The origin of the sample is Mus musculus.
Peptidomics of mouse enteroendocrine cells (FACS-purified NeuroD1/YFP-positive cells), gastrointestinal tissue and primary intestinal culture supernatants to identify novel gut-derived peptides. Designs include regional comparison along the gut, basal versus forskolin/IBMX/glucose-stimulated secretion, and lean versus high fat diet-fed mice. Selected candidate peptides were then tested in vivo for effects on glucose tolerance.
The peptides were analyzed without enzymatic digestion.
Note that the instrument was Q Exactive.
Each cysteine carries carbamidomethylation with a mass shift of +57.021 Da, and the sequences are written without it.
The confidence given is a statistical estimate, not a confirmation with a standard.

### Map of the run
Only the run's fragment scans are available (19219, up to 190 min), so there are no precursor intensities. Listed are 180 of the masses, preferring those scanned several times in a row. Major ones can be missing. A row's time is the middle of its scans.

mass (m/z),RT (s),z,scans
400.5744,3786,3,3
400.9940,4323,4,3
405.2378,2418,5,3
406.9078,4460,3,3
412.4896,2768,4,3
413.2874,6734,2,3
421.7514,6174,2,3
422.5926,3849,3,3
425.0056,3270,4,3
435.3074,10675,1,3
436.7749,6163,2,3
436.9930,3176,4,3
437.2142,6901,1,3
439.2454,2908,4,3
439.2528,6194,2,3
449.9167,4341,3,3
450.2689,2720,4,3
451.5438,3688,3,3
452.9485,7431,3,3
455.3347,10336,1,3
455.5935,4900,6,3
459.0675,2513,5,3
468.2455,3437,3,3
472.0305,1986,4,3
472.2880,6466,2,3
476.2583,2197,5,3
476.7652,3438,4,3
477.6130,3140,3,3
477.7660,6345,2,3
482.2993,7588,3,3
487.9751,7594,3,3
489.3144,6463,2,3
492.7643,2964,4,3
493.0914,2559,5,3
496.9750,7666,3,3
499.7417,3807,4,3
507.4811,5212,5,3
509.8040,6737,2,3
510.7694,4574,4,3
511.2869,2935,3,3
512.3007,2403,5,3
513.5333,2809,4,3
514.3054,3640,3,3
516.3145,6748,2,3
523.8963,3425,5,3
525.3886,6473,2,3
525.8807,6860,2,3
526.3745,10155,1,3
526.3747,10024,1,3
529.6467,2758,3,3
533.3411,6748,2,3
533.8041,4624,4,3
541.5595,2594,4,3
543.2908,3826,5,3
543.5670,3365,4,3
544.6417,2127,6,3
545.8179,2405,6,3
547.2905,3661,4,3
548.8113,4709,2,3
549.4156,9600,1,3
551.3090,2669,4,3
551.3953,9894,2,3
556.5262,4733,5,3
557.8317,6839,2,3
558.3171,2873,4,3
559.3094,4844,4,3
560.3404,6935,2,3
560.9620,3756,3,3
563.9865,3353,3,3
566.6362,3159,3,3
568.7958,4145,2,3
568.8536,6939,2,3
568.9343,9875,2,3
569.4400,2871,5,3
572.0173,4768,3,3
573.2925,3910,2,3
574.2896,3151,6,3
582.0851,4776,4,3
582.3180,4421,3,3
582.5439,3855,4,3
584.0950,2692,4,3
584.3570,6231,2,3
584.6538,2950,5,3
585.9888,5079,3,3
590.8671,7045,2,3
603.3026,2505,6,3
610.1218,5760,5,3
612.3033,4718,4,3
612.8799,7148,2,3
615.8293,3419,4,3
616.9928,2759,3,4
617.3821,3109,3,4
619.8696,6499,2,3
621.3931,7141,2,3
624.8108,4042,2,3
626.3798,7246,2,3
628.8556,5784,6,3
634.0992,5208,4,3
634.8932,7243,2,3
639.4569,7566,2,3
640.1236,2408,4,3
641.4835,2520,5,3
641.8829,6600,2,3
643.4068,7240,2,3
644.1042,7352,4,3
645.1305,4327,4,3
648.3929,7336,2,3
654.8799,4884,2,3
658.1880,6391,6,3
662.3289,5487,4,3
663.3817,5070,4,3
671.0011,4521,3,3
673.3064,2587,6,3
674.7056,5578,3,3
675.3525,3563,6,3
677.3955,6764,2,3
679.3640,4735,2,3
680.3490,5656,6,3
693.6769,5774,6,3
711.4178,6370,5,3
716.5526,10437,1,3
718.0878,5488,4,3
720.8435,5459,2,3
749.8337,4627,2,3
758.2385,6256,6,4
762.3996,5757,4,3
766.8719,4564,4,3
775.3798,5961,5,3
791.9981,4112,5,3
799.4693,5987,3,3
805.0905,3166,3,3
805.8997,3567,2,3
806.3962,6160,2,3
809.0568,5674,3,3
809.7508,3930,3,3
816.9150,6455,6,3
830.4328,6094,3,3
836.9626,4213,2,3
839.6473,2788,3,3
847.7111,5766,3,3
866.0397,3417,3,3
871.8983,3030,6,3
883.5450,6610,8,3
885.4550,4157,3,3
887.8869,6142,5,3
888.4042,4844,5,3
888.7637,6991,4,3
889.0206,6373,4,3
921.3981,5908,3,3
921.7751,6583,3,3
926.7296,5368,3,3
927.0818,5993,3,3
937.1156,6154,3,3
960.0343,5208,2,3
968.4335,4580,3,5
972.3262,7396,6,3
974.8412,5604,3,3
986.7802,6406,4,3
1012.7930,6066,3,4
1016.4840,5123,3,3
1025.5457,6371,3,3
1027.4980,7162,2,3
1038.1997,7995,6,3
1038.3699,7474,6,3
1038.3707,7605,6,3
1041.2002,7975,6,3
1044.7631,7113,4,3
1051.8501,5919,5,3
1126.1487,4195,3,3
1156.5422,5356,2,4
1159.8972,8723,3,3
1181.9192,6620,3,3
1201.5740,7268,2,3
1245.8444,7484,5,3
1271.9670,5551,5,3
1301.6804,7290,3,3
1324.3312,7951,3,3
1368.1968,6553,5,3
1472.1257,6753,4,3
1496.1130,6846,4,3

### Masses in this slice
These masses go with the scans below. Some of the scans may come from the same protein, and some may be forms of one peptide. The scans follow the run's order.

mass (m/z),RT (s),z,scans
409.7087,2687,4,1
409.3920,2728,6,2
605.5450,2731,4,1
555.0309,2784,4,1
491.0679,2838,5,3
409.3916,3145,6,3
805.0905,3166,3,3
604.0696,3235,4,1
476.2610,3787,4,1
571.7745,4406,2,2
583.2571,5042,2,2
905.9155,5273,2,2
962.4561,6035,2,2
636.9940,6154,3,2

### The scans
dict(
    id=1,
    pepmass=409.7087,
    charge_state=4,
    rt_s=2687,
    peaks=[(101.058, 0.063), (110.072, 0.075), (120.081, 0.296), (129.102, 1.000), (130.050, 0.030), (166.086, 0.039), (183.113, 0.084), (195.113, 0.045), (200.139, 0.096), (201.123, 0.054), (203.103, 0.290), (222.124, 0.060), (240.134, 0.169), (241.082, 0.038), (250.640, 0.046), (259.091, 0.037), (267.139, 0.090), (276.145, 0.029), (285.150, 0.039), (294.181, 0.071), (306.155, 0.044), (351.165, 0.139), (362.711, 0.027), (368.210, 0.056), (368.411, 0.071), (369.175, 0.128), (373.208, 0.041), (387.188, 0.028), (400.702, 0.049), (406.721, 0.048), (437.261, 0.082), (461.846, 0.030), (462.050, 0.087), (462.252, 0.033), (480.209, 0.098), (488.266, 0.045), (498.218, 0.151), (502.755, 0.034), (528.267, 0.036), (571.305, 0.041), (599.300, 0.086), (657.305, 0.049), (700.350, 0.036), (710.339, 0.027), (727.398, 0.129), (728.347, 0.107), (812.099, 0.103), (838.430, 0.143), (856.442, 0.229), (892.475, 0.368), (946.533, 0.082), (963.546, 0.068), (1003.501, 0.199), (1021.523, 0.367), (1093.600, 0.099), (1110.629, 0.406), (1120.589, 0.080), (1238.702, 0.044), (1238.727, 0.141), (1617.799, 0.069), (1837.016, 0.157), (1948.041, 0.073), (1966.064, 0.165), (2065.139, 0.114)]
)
Top hit: EKEEVEFRSHAKF - 99%
Fragment ions: 110.072 [immonium H] | 120.081 [immonium F] | 166.086 [y1] | 183.113 [y3(2+)] | 240.134 [b2-18] | 294.181 [y2] | 369.175 [b3-18] | 373.208 [y6(2+)] | 387.188 [b3] | 498.218 [b4-18] | 502.755 [y8-17(2+)] | 528.267 [internal-FRSH] | 571.305 [y5-18] | 727.398 [y6-18] | 892.475 [y7] | 1021.523 [y8] | 1120.589 [y9]

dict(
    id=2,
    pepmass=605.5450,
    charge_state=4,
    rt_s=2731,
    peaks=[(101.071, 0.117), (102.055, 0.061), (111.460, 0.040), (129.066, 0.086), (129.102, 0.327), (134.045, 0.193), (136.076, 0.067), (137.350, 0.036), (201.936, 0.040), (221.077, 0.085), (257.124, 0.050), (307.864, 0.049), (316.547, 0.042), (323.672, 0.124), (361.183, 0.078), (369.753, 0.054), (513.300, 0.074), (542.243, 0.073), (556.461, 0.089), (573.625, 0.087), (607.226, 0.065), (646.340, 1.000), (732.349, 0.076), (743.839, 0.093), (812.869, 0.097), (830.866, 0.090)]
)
Top hit: AGQSQGKEDKEAQESSLPKSLSD - 90%
Fragment ions: 101.071 [a2] | 102.055 [immonium E] | 129.066 [b2] | 134.045 [y1] | 221.077 [y2] | 257.124 [b3] | 323.672 [y6(2+)] | 513.300 [internal-PKSLS] | 646.340 [y6] | 743.839 [b14(2+)] | 830.866 [b16(2+)]

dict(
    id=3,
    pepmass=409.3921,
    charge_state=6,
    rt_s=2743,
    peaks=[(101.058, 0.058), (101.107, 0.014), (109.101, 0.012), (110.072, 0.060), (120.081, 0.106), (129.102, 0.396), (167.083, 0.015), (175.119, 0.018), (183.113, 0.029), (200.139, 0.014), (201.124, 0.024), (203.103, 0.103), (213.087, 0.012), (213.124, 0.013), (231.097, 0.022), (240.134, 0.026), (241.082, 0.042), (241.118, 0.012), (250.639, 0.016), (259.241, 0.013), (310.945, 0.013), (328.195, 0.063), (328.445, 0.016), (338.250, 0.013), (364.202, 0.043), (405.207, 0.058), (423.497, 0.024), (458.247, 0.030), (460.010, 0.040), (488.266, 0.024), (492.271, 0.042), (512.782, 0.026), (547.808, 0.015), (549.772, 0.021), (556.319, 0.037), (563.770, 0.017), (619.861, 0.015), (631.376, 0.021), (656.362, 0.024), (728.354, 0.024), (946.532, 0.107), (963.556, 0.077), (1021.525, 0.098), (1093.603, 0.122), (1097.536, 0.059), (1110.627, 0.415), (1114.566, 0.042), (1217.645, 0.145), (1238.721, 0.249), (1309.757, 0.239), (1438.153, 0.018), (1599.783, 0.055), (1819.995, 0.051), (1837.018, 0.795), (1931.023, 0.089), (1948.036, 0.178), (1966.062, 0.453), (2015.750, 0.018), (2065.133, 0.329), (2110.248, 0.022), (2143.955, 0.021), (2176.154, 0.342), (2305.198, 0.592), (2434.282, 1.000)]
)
Top hit: KEEVEFRSHAKFAGPRPRGPR - 90%
Fragment ions: 101.107 [a1] | 110.072 [immonium H] | 120.081 [immonium F] | 175.119 [y1] | 200.139 [internal-AK] | 240.134 [b2-18] | 241.118 [b2-17] | 405.207 [b10(3+)] | 619.861 [y11(2+)] | 946.532 [y9-17] | 963.556 [y9] | 1093.603 [y10-17] | 1110.627 [y10] | 1238.721 [y11] | 1309.757 [y12] | 1599.783 [b14-17] | 1819.995 [y16-17] | 1837.018 [y16] | 1948.036 [y17-18] | 1966.062 [y17] | 2065.133 [y18] | 2176.154 [y19-18] | 2305.198 [y20-18]

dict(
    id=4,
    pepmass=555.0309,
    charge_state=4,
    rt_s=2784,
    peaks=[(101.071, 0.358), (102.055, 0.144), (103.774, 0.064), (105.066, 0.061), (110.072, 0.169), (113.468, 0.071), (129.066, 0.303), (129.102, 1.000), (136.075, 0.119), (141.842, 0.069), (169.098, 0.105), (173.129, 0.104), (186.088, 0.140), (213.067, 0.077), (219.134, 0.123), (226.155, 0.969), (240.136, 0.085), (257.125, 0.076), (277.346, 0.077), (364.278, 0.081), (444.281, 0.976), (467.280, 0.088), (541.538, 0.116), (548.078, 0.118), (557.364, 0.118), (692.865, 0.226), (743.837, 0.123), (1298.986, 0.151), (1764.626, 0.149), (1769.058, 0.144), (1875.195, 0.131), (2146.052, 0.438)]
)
Relative to scan 2, this peptide measures about 202.06 Da lighter. Shared peaks include that scan's b2, b3 and b14(2+). Shifted by that mass: that scan's y6 to 444.281 (y4 here).
Top hit: AGQSQGKEDKEAQESSLPKSL - 90%
Fragment ions: 101.071 [a2] | 102.055 [immonium E] | 129.066 [b2] | 219.134 [y2] | 257.125 [b3] | 444.281 [y4] | 557.364 [y5] | 743.837 [b14(2+)] | 2146.052 [y20]

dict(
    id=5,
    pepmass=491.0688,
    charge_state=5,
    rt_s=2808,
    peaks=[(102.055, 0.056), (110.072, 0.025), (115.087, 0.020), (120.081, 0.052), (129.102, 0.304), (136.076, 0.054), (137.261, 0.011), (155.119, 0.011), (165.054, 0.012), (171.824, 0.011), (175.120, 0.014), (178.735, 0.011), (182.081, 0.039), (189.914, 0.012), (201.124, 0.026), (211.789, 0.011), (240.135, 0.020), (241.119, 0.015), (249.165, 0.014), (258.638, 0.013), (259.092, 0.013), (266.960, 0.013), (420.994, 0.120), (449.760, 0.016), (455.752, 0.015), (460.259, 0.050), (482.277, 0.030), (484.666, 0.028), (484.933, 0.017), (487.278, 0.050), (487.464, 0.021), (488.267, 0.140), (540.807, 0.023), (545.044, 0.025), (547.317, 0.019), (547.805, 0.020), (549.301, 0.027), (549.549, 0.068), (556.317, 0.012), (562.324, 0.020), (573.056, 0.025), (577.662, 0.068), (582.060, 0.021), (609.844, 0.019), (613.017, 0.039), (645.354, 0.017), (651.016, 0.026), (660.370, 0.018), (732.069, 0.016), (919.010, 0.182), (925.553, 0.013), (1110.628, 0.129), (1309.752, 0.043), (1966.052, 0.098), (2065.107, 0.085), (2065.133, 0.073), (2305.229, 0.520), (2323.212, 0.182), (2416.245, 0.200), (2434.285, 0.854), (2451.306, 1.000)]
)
The same neutral mass as scan 3, in a different charge state. Recurring here: that scan's y1, y10, y12, y17 and y18.
Top hit: KEEVEFRSHAKFAGPRPRGPR - 90%
Fragment ions: 102.055 [immonium E] | 110.072 [immonium H] | 120.081 [immonium F] | 175.120 [y1] | 240.135 [b2-18] | 241.119 [b2-17] | 482.277 [y9(2+)] | 487.464 [p-18(5+)] | 613.017 [y16(3+)] | 732.069 [y19(3+)] | 919.010 [y16(2+)] | 1110.628 [y10] | 1309.752 [y12] | 1966.052 [y17] | 2065.133 [y18] | 2305.229 [y20-18] | 2323.212 [y20] | 2451.306 [p]

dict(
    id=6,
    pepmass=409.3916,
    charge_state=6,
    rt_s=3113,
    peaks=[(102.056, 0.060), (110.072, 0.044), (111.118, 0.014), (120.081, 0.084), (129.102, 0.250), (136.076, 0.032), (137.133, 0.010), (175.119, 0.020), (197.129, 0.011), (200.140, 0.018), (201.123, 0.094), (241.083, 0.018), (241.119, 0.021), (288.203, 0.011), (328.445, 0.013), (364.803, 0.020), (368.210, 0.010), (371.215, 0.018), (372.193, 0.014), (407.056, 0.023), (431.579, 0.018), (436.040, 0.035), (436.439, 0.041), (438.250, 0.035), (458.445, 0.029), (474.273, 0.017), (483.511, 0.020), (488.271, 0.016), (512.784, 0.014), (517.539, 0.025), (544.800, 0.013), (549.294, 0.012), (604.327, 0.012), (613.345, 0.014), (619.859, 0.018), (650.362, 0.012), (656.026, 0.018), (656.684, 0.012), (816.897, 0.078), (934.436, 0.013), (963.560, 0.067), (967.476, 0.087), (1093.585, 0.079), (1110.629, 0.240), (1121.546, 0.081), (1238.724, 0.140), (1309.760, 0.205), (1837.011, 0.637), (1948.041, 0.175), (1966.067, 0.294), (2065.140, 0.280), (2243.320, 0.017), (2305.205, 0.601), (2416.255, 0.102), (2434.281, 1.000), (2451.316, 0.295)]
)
The same neutral mass as scan 5, in a different charge state, but 5 min later. Shared peaks include that scan's y1, y10, y12, y17 and y18.
Top hit: KEEVEFRSHAKFAGPRPRGPR - 90%
Fragment ions: 102.056 [immonium E] | 110.072 [immonium H] | 120.081 [immonium F] | 175.119 [y1] | 200.140 [internal-AK] | 241.119 [b2-17] | 438.250 [y8-17(2+)] | 656.026 [y17(3+)] | 963.560 [y9] | 1110.629 [y10] | 1238.724 [y11] | 1309.760 [y12] | 1837.011 [y16] | 1948.041 [y17-18] | 1966.067 [y17] | 2065.140 [y18] | 2305.205 [y20-18] | 2451.316 [p]

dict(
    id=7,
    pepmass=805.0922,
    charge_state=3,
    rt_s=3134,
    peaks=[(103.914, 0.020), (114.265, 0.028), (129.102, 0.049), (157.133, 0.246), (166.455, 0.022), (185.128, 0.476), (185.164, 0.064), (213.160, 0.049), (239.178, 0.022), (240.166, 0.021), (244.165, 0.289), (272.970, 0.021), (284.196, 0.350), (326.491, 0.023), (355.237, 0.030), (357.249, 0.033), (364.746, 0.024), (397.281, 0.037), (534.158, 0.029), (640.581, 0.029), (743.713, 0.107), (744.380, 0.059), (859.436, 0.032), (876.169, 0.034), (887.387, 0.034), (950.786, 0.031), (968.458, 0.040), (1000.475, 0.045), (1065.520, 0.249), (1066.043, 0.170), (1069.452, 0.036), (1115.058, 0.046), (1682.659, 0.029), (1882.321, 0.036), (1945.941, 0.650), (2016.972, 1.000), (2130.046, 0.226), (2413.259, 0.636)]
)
Top hit: ALVLAGQSQGKEDKEAQESSLPK - 90%
Fragment ions: 129.102 [y1-18] | 157.133 [a2] | 185.128 [b2] | 185.164 [internal-LV-28] | 213.160 [internal-LV] | 244.165 [y2] | 284.196 [b3] | 357.249 [y3] | 397.281 [b4] | 743.713 [y21(3+)] | 859.436 [y8] | 1000.475 [y19-17(2+)] | 1065.520 [y20(2+)] | 1115.058 [y21(2+)] | 1945.941 [y18] | 2016.972 [y19] | 2130.046 [y20] | 2413.259 [p]

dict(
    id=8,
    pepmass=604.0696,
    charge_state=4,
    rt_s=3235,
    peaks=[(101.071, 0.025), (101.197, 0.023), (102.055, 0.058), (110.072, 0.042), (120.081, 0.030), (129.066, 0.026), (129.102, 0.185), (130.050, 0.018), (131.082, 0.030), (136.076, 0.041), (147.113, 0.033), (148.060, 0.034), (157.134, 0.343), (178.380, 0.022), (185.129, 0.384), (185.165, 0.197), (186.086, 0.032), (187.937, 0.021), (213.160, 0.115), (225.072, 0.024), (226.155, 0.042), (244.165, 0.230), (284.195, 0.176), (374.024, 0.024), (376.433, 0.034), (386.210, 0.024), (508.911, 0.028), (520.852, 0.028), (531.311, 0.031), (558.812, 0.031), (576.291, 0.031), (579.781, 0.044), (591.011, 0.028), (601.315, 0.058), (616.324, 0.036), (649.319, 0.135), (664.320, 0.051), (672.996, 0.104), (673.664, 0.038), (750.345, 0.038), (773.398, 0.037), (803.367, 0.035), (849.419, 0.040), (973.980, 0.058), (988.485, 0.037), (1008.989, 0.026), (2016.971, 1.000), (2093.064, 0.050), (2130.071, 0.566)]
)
Same neutral mass as scan 7, in a different charge state, but 2 min later. Recurring here: that scan's b2, b3, y2, y19 and y20.
Top hit: ALVLAGQSQGKEDKEAQESSLPK - 90%
Fragment ions: 101.071 [immonium Q] | 102.055 [immonium E] | 129.066 [internal-AG] | 129.102 [y1-18] | 147.113 [y1] | 157.134 [a2] | 185.129 [b2] | 185.165 [internal-LV-28] | 186.086 [internal-GQ] | 213.160 [internal-LV] | 226.155 [y2-18] | 244.165 [y2] | 284.195 [b3] | 531.311 [y5] | 616.324 [y11(2+)] | 649.319 [y18(3+)] | 672.996 [y19(3+)] | 773.398 [y14(2+)] | 988.485 [y9] | 1008.989 [y19(2+)] | 2016.971 [y19] | 2130.071 [y20]

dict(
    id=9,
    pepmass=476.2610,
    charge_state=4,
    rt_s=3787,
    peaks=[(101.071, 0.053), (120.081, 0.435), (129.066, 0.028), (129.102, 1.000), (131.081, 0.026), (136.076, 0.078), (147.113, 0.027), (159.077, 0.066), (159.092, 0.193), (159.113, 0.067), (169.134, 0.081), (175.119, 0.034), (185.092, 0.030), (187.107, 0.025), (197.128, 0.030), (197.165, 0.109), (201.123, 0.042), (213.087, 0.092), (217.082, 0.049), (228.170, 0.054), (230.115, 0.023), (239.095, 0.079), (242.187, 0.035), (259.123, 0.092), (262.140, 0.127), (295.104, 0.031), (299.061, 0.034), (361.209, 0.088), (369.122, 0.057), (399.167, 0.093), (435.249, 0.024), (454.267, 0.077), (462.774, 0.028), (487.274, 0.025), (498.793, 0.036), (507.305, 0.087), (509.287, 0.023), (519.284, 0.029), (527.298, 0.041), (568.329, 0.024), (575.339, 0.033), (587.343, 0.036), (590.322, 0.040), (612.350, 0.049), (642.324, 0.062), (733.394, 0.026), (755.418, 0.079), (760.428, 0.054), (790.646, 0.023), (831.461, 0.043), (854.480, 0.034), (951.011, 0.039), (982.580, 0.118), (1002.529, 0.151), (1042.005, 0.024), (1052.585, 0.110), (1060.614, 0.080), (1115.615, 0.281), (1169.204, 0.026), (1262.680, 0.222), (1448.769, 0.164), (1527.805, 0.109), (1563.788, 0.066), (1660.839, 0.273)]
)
Top hit: KIPDWFLNRQKDVKD - 99%
Fragment ions: 101.071 [immonium Q] | 120.081 [immonium F] | 159.092 [immonium W] | 242.187 [b2] | 262.140 [y2] | 361.209 [y3] | 399.167 [internal-PDW] | 454.267 [b4] | 1002.529 [y8] | 1115.615 [y9] | 1262.680 [y10] | 1448.769 [y11] | 1563.788 [y12] | 1660.839 [y13]

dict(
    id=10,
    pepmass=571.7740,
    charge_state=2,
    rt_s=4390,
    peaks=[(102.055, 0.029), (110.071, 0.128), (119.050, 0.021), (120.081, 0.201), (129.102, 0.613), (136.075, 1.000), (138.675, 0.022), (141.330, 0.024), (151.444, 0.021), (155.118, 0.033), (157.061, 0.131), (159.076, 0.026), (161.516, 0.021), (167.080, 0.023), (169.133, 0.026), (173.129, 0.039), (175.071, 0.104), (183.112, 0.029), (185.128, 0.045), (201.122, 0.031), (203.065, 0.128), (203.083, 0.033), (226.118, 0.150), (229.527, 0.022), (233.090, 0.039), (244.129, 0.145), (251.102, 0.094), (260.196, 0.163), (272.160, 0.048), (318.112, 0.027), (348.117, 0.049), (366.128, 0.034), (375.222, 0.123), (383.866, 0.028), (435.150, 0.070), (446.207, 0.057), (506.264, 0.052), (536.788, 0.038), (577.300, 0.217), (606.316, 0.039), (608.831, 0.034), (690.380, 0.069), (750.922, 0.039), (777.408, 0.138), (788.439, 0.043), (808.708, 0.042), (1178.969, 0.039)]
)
Top hit: SDYSIAMDKI - 99%
Fragment ions: 136.075 [immonium Y] | 173.129 [internal-SI-28] | 175.071 [a2] | 183.112 [internal-SI-18] | 185.128 [internal-IA] | 201.122 [internal-SI] | 203.065 [b2] | 203.083 [internal-AM] | 233.090 [internal-YS-18] | 244.129 [internal-DK] | 251.102 [internal-YS] | 260.196 [y2] | 272.160 [internal-SIA] | 318.112 [internal-AMD] | 348.117 [b3-18] | 366.128 [b3] | 375.222 [y3] | 435.150 [b4-18] | 446.207 [internal-AMDK] | 506.264 [y4] | 577.300 [y5] | 690.380 [y6] | 777.408 [y7]

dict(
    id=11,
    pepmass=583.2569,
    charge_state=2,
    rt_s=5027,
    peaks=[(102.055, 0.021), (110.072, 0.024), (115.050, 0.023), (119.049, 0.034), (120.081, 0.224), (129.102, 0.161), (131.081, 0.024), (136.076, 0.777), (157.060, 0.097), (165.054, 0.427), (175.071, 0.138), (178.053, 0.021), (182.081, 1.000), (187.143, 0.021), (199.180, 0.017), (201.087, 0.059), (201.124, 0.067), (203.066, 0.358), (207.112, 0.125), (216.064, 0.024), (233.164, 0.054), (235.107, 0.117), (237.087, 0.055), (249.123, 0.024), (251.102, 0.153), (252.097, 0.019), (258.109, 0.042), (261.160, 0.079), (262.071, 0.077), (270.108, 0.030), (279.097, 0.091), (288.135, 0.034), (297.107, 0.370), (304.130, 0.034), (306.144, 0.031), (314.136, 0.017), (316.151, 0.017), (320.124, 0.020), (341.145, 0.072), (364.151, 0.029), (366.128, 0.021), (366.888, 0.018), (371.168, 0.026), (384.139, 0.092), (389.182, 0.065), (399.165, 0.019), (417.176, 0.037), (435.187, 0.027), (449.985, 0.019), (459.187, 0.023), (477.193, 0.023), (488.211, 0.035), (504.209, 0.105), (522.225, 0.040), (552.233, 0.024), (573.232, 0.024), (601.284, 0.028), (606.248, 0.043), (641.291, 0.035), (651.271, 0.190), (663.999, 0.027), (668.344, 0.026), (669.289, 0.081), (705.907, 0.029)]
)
Top hit: YAEGTFISDY - 98%
Fragment ions: 102.055 [immonium E] | 120.081 [immonium F] | 136.076 [immonium Y] | 175.071 [internal-SD-28] | 182.081 [y1] | 201.087 [internal-AE] | 201.124 [internal-IS] | 203.066 [internal-SD] | 207.112 [a2] | 233.164 [internal-FI-28] | 235.107 [b2] | 249.123 [internal-TF] | 258.109 [internal-AEG] | 261.160 [internal-FI] | 279.097 [y2-18] | 288.135 [internal-GTF-18] | 297.107 [y2] | 306.144 [internal-GTF] | 316.151 [internal-ISD] | 364.151 [b3] | 366.128 [y3-18] | 384.139 [y3] | 435.187 [internal-EGTF] | 504.209 [b5-18] | 522.225 [b5] | 641.291 [a6] | 651.271 [b6-18] | 669.289 [b6]

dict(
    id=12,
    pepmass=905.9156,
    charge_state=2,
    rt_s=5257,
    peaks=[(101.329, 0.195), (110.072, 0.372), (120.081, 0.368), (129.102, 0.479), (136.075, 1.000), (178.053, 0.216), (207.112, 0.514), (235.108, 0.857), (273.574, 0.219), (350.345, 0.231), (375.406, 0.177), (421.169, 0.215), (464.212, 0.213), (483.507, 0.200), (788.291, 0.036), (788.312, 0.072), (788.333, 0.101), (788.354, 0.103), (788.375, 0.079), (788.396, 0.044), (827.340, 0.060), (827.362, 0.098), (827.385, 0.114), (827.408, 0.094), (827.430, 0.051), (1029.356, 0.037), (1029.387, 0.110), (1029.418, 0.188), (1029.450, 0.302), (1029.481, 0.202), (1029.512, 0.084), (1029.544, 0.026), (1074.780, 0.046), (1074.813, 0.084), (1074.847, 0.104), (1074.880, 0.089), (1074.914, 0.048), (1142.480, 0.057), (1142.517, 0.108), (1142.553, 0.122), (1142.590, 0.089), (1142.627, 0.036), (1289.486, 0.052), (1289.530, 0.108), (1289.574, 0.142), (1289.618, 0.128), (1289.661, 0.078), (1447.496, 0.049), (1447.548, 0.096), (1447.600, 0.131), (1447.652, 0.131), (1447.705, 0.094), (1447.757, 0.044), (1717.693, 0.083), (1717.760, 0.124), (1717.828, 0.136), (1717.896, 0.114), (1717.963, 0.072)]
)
Against scan 11, this peptide measures about 645.32 Da heavier. Shared peaks include scan 11's b2. Shifted by that mass: that scan's y1 to 827.408 (y7 here), y3 to 1029.450 (y9 here).
Top hit: YAEGTFISDYSIAMDK - 99%
Fragment ions: 120.081 [immonium F] | 129.102 [y1-18] | 136.075 [immonium Y] | 207.112 [a2] | 235.108 [b2] | 421.169 [b4] | 464.212 [y4] | 827.408 [y7] | 1029.450 [y9] | 1142.553 [y10] | 1289.618 [y11] | 1447.652 [y13]

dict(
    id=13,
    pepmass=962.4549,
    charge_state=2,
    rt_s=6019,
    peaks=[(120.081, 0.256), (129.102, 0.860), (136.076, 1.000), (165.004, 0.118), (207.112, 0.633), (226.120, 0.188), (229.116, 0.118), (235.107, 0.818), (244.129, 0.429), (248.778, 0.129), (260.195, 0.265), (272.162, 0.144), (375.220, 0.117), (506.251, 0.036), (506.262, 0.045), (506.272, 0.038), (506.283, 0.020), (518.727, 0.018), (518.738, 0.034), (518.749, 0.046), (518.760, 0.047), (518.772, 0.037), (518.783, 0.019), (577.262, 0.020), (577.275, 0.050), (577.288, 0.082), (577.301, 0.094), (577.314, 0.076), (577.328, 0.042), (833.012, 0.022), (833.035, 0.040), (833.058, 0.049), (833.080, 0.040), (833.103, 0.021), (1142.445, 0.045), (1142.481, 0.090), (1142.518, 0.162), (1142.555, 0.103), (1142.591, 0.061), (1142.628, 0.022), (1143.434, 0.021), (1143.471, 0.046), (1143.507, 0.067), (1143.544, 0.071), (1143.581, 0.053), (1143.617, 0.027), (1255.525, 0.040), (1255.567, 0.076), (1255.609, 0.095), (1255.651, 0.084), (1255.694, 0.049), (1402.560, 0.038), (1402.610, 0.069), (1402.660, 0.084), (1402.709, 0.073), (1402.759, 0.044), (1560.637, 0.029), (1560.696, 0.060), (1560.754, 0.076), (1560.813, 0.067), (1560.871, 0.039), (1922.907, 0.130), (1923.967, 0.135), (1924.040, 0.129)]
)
Against scan 12, the neutral mass is about 113.08 Da heavier. The peaks in common include that scan's b2. Shifted by that mass: scan 12's y4 to 577.301 (y5 here), y10 to 1255.609 (y11 here), y11 to 1402.709 (y12 here), y13 to 1560.754 (y14 here).
Top hit: YAEGTFISDYSIAMDKI - 99%
Fragment ions: 120.081 [immonium F] | 136.076 [immonium Y] | 207.112 [a2] | 235.107 [b2] | 244.129 [internal-DK] | 260.195 [y2] | 375.220 [y3] | 506.262 [y4] | 577.301 [y5] | 1142.555 [y10] | 1255.609 [y11] | 1402.709 [y12] | 1560.754 [y14]

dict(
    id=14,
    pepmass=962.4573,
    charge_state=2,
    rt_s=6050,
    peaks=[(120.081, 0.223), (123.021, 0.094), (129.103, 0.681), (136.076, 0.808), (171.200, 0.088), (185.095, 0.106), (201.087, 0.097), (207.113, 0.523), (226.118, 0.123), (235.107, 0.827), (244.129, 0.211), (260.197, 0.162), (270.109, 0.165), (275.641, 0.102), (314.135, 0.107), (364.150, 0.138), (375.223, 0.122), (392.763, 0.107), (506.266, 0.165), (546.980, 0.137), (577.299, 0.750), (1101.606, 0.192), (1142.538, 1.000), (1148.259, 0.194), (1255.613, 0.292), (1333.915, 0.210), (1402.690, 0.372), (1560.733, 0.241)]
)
Same precursor as scan 13. The peaks in common include that scan's b2, y2, y3, y4, y5, y10, y11 and y12.
Top hit: YAEGTFISDYSIAMDKI - 99%
Fragment ions: 120.081 [immonium F] | 136.076 [immonium Y] | 201.087 [internal-AE] | 207.113 [a2] | 235.107 [b2] | 244.129 [internal-DK] | 260.197 [y2] | 364.150 [b3] | 375.223 [y3] | 506.266 [y4] | 577.299 [y5] | 1142.538 [y10] | 1255.613 [y11] | 1402.690 [y12]

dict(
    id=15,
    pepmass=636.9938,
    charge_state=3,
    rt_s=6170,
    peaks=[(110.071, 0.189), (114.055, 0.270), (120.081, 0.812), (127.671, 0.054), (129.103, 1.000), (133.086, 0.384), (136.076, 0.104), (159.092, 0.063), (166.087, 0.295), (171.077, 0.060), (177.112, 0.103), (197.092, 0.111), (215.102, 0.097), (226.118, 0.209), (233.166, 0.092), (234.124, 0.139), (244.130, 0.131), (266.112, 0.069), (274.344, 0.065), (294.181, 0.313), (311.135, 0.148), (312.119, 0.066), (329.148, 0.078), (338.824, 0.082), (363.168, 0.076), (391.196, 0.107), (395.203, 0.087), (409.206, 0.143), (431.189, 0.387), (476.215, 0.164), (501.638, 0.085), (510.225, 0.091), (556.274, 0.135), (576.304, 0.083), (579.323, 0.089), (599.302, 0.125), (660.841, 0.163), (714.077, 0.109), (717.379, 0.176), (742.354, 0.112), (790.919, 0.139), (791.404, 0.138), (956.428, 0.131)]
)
Top hit: [+42.0106]-ATNFLAHEKIWFDKF - 99%
Fragment ions: 110.071 [immonium H] | 114.055 [b1] | 120.081 [immonium F] | 159.092 [immonium W] | 166.087 [y1] | 197.092 [b2-18] | 215.102 [b2] | 244.130 [internal-DK] | 294.181 [y2] | 311.135 [b3-18] | 312.119 [b3-17] | 329.148 [b3] | 363.168 [y5-17(2+)] | 391.196 [y3-18] | 395.203 [internal-HEK] | 409.206 [y3] | 476.215 [b4] | 556.274 [y4] | 660.841 [y10(2+)] | 717.379 [y11(2+)] | 742.354 [y5] | 790.919 [y12(2+)]

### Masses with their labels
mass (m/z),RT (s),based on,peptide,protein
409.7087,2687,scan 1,EKEEVEFRSHAKF,Gip
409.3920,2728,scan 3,KEEVEFRSHAKFAGPRPRGPR,Gip
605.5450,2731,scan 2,AGQSQGKEDKEAQESSLPKSLSD,Gip
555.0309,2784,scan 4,AGQSQGKEDKEAQESSLPKSL,Gip
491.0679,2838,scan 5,KEEVEFRSHAKFAGPRPRGPR,Gip
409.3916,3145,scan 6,KEEVEFRSHAKFAGPRPRGPR,Gip
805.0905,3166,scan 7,ALVLAGQSQGKEDKEAQESSLPK,Gip
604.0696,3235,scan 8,ALVLAGQSQGKEDKEAQESSLPK,Gip
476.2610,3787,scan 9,KIPDWFLNRQKDVKD,Rps18
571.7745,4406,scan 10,SDYSIAMDKI,Gip
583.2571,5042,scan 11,YAEGTFISDY,Gip
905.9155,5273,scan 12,YAEGTFISDYSIAMDK,Gip
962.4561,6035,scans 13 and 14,YAEGTFISDYSIAMDKI,Gip
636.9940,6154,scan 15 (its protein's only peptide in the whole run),[+42.0106]-ATNFLAHEKIWFDKF,Eef1d (rests on one peptide)

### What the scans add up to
- Scans 1, 2, 3, 4, 5, 6, 7, 8, 10, 11, 12, 13 and 14: 9 peptides of Gastric inhibitory polypeptide (Gip, P48756). These scans cover residues 22-60 and 90-116 of its 144 residues.